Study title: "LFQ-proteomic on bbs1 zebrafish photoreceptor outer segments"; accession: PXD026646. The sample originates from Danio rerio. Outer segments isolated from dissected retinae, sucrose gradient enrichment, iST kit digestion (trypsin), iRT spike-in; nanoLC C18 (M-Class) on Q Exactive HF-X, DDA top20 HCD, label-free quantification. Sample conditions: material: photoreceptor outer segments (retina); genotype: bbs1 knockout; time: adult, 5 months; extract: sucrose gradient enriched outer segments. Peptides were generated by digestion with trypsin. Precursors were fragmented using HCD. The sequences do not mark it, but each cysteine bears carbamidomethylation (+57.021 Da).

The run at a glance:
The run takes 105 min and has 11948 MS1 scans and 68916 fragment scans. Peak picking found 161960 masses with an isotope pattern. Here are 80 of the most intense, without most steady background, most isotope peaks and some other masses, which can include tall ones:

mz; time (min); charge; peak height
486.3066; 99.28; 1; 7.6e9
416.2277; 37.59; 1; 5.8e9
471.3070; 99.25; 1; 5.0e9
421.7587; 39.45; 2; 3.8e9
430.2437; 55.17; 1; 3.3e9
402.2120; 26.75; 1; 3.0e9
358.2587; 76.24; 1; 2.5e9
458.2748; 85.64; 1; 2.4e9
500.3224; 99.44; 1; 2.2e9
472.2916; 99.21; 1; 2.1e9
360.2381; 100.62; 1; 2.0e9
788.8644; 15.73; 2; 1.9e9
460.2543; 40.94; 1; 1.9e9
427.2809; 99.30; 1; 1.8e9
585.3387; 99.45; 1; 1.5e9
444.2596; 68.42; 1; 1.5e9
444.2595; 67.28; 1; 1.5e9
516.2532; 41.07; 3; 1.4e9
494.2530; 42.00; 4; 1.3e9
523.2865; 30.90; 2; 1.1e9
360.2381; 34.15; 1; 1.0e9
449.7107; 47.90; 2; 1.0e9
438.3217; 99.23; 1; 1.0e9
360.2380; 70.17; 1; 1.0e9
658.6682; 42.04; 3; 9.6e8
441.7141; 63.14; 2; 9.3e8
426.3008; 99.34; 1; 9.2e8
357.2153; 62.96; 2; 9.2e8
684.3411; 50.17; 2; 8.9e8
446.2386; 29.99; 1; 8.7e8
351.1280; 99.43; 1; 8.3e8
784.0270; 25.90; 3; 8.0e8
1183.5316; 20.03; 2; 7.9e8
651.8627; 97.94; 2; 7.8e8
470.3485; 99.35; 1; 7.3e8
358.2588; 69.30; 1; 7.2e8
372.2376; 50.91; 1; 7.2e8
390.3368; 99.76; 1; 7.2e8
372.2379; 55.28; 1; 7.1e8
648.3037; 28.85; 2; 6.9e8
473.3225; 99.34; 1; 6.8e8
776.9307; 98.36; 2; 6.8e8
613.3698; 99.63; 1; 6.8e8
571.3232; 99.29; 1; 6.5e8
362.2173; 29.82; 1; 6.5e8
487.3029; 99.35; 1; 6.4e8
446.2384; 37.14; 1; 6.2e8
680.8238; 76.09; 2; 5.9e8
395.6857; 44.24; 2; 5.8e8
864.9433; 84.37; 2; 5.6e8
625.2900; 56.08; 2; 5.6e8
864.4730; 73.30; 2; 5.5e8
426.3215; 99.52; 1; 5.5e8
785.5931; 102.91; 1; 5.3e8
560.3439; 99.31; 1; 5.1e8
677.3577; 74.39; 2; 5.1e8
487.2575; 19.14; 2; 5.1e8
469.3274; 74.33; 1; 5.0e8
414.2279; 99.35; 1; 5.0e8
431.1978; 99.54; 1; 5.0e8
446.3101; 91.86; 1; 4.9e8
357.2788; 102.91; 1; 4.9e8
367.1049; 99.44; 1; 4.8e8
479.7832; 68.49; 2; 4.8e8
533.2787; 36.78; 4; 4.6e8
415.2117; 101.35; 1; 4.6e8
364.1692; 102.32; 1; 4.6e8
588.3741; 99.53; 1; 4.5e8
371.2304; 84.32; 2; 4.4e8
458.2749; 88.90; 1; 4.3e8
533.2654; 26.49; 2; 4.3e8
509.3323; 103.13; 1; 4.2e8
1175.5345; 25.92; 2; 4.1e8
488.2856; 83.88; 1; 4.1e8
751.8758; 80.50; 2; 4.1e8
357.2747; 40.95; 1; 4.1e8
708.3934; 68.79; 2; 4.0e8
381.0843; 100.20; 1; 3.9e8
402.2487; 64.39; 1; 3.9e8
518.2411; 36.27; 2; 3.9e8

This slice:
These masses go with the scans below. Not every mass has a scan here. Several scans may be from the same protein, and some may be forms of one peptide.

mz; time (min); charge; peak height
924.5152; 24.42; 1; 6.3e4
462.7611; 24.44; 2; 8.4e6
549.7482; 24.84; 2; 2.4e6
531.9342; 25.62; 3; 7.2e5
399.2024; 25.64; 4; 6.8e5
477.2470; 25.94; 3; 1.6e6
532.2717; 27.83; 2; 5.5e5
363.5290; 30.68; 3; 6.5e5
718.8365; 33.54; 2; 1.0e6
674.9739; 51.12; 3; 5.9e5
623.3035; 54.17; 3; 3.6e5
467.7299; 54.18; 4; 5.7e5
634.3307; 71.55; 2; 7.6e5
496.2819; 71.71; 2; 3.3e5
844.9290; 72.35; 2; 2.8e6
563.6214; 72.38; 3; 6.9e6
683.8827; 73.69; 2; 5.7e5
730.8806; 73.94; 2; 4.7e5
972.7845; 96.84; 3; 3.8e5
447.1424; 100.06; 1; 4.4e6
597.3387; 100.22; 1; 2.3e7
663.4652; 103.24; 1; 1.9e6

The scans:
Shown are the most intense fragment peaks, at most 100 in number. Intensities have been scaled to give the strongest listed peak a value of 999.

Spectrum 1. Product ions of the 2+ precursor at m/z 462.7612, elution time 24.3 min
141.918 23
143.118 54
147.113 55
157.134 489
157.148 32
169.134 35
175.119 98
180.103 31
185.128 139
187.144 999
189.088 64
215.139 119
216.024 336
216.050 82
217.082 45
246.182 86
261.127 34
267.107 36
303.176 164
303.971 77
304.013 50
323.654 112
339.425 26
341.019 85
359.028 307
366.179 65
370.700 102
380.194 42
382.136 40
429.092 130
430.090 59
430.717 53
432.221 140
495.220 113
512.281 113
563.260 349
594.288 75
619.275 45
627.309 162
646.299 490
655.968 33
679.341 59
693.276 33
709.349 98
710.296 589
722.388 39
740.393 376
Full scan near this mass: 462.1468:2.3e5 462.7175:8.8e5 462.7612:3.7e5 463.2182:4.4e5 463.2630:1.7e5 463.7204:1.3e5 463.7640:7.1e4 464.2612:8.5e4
Best candidate: AIIDHEVK
Confidence: high, 99%
Competing matches: none
Source protein: Acyl-protein thioesterase 2 isoform X1 (lypla2, A0AC58HXN1)
Fragment matches:
147.113,y1
157.134,a2
185.128,b2
246.182,y2
366.179,internal-IDH
370.700,y6^2
382.136,internal-DHE
495.220,internal-IDHE
512.281,y4
627.309,y5
679.341,b6
722.388,y6-H2O
740.393,y6

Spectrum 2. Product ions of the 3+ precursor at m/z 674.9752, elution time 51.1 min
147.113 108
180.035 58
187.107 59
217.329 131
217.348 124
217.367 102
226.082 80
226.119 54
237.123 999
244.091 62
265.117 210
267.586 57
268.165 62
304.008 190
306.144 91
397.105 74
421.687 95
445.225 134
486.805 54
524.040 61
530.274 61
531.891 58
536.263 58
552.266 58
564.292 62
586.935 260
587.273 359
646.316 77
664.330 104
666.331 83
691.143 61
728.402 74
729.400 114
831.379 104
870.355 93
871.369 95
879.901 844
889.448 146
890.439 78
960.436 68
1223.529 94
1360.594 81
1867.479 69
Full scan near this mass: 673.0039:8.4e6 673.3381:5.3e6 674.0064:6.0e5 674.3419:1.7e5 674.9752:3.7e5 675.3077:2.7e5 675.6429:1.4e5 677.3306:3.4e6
Best candidate: TYPGLMHSSCPQEMSAVK
Confidence: fairly high, 90%
Competing matches: none
Source protein: Acyl-protein thioesterase 2 isoform X1 (lypla2, A0AC58HXN1)
Fragment matches:
147.113,y1
226.119,internal-PQ
237.123,a2
265.117,b2
268.165,internal-PGL
445.225,y8^2
536.263,internal-PGLMH
586.935,y16^3
587.273,y16^3 M+1
646.316,y6-H2O
664.330,y6
831.379,y15^2
879.901,y16^2
889.448,y8
1223.529,y11
1360.594,y12

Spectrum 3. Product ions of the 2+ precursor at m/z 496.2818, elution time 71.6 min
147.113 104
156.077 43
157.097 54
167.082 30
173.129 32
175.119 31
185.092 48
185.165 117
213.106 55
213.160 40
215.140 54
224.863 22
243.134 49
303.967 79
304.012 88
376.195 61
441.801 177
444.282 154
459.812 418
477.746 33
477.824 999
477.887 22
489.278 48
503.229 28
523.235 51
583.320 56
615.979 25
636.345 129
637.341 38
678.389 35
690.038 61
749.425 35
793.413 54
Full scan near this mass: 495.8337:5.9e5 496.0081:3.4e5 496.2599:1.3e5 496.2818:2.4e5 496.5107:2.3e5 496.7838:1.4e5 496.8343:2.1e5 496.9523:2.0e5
Best candidate: ELIFLSNR
Confidence: fairly high, 90%
Competing matches: none
Source protein: Small ribosomal subunit protein mS29 (dap3, A5PLH1)
Fragment matches:
175.119,y1
215.140,a2
243.134,b2
376.195,y3
489.278,y4
636.345,y5
749.425,y6

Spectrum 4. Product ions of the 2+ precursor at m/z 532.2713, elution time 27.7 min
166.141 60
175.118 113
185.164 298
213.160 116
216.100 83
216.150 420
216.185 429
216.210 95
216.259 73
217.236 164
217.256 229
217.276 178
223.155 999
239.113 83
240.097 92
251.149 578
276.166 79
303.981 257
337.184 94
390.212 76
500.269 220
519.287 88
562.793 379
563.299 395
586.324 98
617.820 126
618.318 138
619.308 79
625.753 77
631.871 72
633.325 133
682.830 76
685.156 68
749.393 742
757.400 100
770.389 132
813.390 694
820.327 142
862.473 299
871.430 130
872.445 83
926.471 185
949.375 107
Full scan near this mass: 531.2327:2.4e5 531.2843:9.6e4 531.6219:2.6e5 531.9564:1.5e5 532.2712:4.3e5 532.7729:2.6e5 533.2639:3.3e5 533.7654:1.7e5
Best candidate: HIYLM(ox)ASGR
Confidence: fairly high, 95%
Competing matches: none
Source protein: Aspartate aminotransferase (got1, Q7ZUW8)
Fragment matches:
175.118,y1
223.155,a2
251.149,b2
390.212,y4
500.269,prec-CH4SO^2
749.393,y7-CH4SO
813.390,y7
862.473,y8-CH4SO
926.471,y8
Likely interfering peptide: VLQQPGVTHNSVGTR [z=3] - b2 213.160, y2 276.166, y5 519.287, y6 633.325, y7 770.389, y8 871.430

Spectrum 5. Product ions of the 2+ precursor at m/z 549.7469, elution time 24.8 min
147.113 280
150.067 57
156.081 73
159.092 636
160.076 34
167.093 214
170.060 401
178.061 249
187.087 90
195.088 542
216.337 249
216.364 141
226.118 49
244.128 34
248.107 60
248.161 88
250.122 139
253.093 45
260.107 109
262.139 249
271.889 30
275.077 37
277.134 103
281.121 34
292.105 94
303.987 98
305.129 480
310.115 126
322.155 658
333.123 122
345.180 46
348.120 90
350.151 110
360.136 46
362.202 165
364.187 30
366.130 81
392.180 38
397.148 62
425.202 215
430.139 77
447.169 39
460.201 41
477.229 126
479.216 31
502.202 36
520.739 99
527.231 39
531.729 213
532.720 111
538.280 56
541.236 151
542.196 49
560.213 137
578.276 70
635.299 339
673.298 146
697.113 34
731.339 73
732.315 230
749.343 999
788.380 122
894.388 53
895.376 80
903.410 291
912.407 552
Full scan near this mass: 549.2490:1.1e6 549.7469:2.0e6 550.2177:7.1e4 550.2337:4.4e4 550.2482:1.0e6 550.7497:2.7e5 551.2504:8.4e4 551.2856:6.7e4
Best candidate: WYNGTDNTK
Confidence: high, 99%
Competing matches: none
Source protein: Aspartate aminotransferase (got1, Q7ZUW8)
Fragment matches:
147.113,y1
159.092,immonium W
248.161,y2
322.155,a2
345.180,y3-NH3
350.151,b2
362.202,y3
447.169,b3-NH3
460.201,y4-NH3
477.229,y4
541.236,prec-NH3^2
578.276,y5
635.299,y6
731.339,y7-H2O
732.315,y7-NH3
749.343,y7
894.388,y8-H2O
895.376,y8-NH3
912.407,y8

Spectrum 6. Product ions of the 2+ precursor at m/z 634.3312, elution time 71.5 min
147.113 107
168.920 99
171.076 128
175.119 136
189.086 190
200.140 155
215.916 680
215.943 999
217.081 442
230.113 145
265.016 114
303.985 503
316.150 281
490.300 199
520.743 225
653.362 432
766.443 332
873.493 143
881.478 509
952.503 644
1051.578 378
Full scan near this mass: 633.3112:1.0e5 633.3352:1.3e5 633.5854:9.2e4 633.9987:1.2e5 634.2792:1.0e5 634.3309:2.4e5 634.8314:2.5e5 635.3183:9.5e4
Best candidate: TDVADLYTLTR
Confidence: high, 99%
Competing matches: none
Source protein: Lysophosphatidic acid receptor 4 (lpar4, A0ACD6B7A2)
Fragment matches:
175.119,y1
189.086,a2
217.081,b2
316.150,b3
490.300,y4
653.362,y5
766.443,y6
881.478,y7
952.503,y8
1051.578,y9

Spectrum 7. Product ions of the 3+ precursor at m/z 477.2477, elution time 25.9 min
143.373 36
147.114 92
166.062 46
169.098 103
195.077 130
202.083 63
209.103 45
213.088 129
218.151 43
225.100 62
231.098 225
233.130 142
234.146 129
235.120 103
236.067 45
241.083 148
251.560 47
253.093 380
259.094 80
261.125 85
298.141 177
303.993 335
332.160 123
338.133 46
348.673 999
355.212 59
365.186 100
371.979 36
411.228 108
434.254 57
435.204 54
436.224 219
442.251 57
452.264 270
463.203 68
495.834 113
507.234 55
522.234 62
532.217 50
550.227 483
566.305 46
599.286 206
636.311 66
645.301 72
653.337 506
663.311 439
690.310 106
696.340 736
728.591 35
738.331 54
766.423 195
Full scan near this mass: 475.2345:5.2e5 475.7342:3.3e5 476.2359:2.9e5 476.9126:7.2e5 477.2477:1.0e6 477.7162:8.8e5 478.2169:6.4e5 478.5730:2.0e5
Best candidate: DHPAEIISNPHAK via the M+1 peak
Confidence: high, 99%
Competing matches: none
Source protein: Solute carrier organic anion transporter family member 4A1 isoform X1 (slco4a1, A0AC58IKG8)
Fragment matches:
147.114,y1
218.151,y2
225.100,a2
253.093,b2
298.141,internal-PAE
332.160,b6^2
355.212,y3
411.228,internal-PAEI
434.254,y4-H2O
452.264,y4
522.234,a5
532.217,b5-H2O
550.227,b5
566.305,y5
636.311,y6-NH3
645.301,b6-H2O
653.337,y6
663.311,b6
766.423,y7

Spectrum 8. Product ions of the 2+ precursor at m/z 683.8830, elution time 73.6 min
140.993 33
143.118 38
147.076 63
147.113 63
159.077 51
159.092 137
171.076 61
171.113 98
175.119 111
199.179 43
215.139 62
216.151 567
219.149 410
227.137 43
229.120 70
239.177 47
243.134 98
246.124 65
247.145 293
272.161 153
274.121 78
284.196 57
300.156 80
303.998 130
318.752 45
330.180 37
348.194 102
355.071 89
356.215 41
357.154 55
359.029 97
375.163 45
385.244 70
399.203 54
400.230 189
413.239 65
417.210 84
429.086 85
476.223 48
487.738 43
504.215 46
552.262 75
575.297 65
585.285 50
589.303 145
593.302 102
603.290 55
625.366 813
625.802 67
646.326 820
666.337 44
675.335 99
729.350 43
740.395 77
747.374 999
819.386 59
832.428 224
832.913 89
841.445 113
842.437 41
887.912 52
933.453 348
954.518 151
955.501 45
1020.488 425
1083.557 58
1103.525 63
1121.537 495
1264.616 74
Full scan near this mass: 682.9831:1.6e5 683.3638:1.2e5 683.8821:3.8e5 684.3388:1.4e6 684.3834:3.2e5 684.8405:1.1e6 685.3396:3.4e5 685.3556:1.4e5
Best candidate: LGLELTDPPNGLK
Confidence: high, 99%
Competing matches: none
Source protein: Solute carrier organic anion transporter family member 4A1 isoform X1 (slco4a1, A0AC58IKG8)
Fragment matches:
143.118,a2
147.113,y1
171.113,b2
284.196,b3
385.244,a4
413.239,b4
625.366,y6
740.395,y7
841.445,y8
954.518,y9
1083.557,y10
Likely interfering peptide: VFTSWTGGGAAASR [z=2] - y1 175.119, b2 247.145, b3 348.194, y7 589.303, y8 646.326, y9 747.374, y10 933.453, y11 1020.488, y12 1121.537

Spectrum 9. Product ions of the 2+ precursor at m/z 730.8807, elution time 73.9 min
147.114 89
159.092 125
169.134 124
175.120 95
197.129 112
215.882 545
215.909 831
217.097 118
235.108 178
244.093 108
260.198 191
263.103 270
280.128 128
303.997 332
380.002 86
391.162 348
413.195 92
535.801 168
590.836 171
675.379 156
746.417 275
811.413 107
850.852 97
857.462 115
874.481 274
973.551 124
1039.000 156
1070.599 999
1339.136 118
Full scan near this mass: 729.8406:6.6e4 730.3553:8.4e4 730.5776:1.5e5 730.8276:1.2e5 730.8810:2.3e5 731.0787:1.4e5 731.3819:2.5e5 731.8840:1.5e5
Best candidate: FDQPVQATQWLK
Confidence: high, 99%
Competing matches: none
Source protein: Small ribosomal subunit protein mS29 (dap3, A5PLH1)
Fragment matches:
147.114,y1
159.092,immonium W
169.134,internal-PV-CO
197.129,internal-PV
235.108,a2
244.093,internal-DQ
260.198,y2
263.103,b2
391.162,b3
535.801,y9^2
590.836,y10-H2O^2
675.379,y5
746.417,y6
857.462,y7-NH3
874.481,y7
973.551,y8
1070.599,y9

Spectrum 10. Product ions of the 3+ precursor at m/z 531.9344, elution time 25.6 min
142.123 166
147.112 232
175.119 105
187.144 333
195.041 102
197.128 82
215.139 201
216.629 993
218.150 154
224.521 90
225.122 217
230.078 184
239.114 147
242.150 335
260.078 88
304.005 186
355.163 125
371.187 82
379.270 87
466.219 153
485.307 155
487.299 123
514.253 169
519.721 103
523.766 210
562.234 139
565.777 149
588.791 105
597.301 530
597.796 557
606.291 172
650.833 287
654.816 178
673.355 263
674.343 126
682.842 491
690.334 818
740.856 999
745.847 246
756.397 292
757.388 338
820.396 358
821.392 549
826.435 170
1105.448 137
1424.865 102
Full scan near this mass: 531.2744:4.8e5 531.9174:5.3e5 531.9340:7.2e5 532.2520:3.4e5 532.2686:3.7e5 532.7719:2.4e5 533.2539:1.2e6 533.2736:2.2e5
Best candidate: LTADFREDQDQKK
Confidence: fairly high, 95%
Competing matches: none
Source protein: Aspartate aminotransferase (got1, Q7ZUW8)
Fragment matches:
147.112,y1
187.144,a2
197.128,b2-H2O
215.139,b2
523.766,y8^2
588.791,y9-NH3^2
597.301,y9^2
654.816,y10^2
690.334,y11^2
740.856,y12^2

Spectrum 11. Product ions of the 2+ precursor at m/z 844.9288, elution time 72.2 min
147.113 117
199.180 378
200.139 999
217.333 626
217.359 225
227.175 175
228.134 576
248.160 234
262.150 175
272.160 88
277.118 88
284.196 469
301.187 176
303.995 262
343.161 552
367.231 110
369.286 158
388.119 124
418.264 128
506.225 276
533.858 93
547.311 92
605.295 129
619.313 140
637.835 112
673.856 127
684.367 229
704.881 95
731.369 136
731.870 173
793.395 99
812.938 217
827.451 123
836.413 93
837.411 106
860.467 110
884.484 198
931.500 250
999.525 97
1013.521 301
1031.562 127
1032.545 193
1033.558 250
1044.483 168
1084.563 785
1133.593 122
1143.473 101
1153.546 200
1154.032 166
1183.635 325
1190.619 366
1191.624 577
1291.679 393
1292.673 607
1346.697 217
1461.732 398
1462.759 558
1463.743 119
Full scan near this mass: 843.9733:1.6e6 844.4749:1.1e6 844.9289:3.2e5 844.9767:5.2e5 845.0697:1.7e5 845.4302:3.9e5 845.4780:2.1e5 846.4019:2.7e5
Best candidate: NIDYVAESIHEAVTK
Confidence: high, 99%
Competing matches: none
Source protein: Aspartate aminotransferase (got1, Q7ZUW8)
Fragment matches:
147.113,y1
200.139,a2
228.134,b2
248.160,y2
272.160,internal-AVT
343.161,b3
418.264,y4
506.225,b4
547.311,y5
605.295,b5
673.856,y12^2
684.367,y6
731.369,y13^2
731.870,y13^2 M+1
836.413,prec-NH3^2
884.484,y8
1013.521,y9
1084.563,y10
1183.635,y11
1346.697,y12
1461.732,y13

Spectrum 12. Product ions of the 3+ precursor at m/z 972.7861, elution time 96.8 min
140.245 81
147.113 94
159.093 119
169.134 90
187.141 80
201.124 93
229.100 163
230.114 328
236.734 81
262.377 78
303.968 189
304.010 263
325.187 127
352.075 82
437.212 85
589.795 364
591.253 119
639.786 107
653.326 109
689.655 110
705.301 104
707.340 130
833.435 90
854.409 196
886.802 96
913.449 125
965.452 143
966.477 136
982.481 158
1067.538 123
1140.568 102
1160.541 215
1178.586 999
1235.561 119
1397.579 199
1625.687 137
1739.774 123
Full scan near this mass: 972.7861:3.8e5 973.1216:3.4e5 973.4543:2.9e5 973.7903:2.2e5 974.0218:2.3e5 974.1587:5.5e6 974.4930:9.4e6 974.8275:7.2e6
Best candidate: DTPILQCHGEMDPMIPVQFGAMTAEK
Confidence: fairly high, 90%
Competing matches: none
Source protein: Acyl-protein thioesterase 2 isoform X1 (lypla2, A0AC58HXN1)
Fragment matches:
147.113,y1
229.100,internal-PM
325.187,internal-PVQ
589.795,y11^2
707.340,y7
854.409,y8
965.452,b8
982.481,y9
1160.541,b21-H2O^2
1178.586,y11
1397.579,b12
1625.687,b14

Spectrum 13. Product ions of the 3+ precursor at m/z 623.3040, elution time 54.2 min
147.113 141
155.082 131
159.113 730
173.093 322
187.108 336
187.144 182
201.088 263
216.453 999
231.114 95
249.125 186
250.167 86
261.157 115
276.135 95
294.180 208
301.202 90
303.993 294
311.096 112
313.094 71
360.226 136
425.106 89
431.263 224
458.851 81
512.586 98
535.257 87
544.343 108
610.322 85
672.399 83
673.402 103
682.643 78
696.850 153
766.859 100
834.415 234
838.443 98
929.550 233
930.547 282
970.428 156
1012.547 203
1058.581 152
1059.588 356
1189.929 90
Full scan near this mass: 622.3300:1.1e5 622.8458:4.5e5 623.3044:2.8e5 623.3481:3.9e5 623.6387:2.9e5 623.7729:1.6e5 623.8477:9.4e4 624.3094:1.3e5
Best candidate: AEFQNEHPIHELEFK
Confidence: fairly high, 90%
Competing matches: none
Source protein: Acylphosphatase (acyp1, A3KPA7)
Fragment matches:
147.113,y1
173.093,a2
201.088,b2
294.180,y2
696.850,y11^2
834.415,y13^2
1012.547,y8
Likely interfering peptide: SVEGSLQLAVNK [z=2] - b2 187.108, y2 261.157, y3 360.226, y4 431.263, y5 544.343, y9 929.550, y10 1058.581

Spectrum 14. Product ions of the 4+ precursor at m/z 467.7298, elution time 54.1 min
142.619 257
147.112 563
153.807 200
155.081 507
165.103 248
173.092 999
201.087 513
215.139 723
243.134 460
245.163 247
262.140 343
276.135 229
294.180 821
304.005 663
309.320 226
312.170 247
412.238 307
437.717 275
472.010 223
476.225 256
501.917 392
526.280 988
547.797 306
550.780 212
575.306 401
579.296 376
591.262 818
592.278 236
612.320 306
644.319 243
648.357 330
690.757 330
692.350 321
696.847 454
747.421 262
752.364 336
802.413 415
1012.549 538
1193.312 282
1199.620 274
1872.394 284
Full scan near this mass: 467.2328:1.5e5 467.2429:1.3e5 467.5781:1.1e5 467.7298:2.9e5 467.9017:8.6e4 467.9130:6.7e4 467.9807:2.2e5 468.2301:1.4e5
Same neutral mass as scan 13, in a different charge state and at about the same time. Recurring here: scan 13's b2, y1, y2, y8 and y11^2.
Best candidate: AEFQNEHPIHELEFK
Confidence: high, 99%
Competing matches: none
Source protein: Acylphosphatase (acyp1, A3KPA7)
Fragment matches:
147.112,y1
173.092,a2
201.087,b2
294.180,y2
575.306,y9^2
696.847,y11^2
752.364,y12-NH3^2
802.413,y6
1012.549,y8

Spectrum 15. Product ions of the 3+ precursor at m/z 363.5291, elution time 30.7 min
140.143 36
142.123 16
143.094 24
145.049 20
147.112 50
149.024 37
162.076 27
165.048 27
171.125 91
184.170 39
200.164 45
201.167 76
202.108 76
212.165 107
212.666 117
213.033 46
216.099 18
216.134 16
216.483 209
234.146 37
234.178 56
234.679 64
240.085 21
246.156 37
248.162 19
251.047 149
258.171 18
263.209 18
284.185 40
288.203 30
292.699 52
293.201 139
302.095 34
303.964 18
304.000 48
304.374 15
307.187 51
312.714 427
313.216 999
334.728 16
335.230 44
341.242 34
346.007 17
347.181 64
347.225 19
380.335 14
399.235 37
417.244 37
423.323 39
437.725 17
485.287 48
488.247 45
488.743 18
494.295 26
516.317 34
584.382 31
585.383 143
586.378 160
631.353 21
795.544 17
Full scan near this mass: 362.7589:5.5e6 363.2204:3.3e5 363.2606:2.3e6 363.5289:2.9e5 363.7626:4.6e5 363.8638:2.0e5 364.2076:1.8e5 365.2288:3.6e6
Best candidate: ITNEHFLSK
Confidence: fairly high, 90%
Competing matches: none
Source protein: Small ribosomal subunit protein mS29 (dap3, A5PLH1)
Fragment matches:
147.112,y1
216.134,y2-H2O
234.146,y2
347.225,y3
437.725,y7^2
488.247,y8^2
494.295,y4
631.353,y5

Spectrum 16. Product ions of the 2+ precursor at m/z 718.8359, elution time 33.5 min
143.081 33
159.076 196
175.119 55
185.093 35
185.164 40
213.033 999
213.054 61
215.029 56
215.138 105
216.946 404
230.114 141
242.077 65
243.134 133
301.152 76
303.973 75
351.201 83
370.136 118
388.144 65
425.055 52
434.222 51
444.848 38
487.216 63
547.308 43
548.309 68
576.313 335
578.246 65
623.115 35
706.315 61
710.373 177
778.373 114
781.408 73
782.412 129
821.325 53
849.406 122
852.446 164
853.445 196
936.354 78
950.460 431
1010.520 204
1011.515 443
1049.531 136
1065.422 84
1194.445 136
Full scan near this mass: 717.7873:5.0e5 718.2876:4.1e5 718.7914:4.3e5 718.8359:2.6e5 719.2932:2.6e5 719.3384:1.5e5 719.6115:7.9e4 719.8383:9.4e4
Best candidate: DGSQVTASDPQFGK
Confidence: fairly high, 90%
Competing matches: none
Source protein: Solute carrier organic anion transporter family member 4A1 isoform X1 (slco4a1, A0AC58IKG8)
Fragment matches:
242.077,b3-H2O
351.201,y3
370.136,b4-H2O
388.144,b4
487.216,b5
576.313,y5
778.373,y7
849.406,y8
950.460,y9
1049.531,y10

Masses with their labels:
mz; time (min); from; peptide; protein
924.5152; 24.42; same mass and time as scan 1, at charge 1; AIIDHEVK; lypla2
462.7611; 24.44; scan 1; AIIDHEVK; lypla2
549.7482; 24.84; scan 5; WYNGTDNTK; got1
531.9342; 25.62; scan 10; LTADFREDQDQKK; got1
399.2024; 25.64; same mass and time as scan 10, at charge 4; LTADFREDQDQKK; got1
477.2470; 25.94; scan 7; DHPAEIISNPHAK via the M+1 peak; slco4a1
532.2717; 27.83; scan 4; HIYLM(ox)ASGR; got1
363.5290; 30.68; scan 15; ITNEHFLSK; dap3
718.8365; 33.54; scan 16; DGSQVTASDPQFGK; slco4a1
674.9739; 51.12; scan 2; TYPGLMHSSCPQEMSAVK; lypla2
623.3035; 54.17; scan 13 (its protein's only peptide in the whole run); AEFQNEHPIHELEFK; acyp1 (rests on one peptide)
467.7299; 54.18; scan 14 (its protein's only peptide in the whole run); AEFQNEHPIHELEFK; acyp1 (rests on one peptide)
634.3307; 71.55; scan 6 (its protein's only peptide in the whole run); TDVADLYTLTR; lpar4 (rests on one peptide)
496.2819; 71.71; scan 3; ELIFLSNR; dap3
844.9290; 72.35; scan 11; NIDYVAESIHEAVTK; got1
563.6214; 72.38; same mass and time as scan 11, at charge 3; NIDYVAESIHEAVTK; got1
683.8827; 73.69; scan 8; LGLELTDPPNGLK; slco4a1
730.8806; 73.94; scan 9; FDQPVQATQWLK; dap3
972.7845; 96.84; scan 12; DTPILQCHGEMDPMIPVQFGAMTAEK; lypla2
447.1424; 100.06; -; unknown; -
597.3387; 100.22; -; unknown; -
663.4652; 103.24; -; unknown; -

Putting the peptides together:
- Scans 1, 2 and 12: 3 peptides of Acyl-protein thioesterase 2 isoform X1 (lypla2, A0AC58HXN1). These scans cover residues 101-108, 166-191 and 205-222 of its 232 residues.
- Scans 3, 9 and 15: 3 peptides of Small ribosomal subunit protein mS29 (dap3, A5PLH1). These scans cover residues 177-188, 192-200 and 383-390 of its 402 residues.
- Scans 4, 5, 10 and 11: 4 peptides of Aspartate aminotransferase (got1, Q7ZUW8). These scans cover residues 18-30, 120-128, 376-384 and 394-408 of its 410 residues.
- Scans 7, 8 and 16: 3 peptides of Solute carrier organic anion transporter family member 4A1 isoform X1 (slco4a1, A0AC58IKG8). These scans cover residues 59-71, 349-362 and 729-741 of its 742 residues.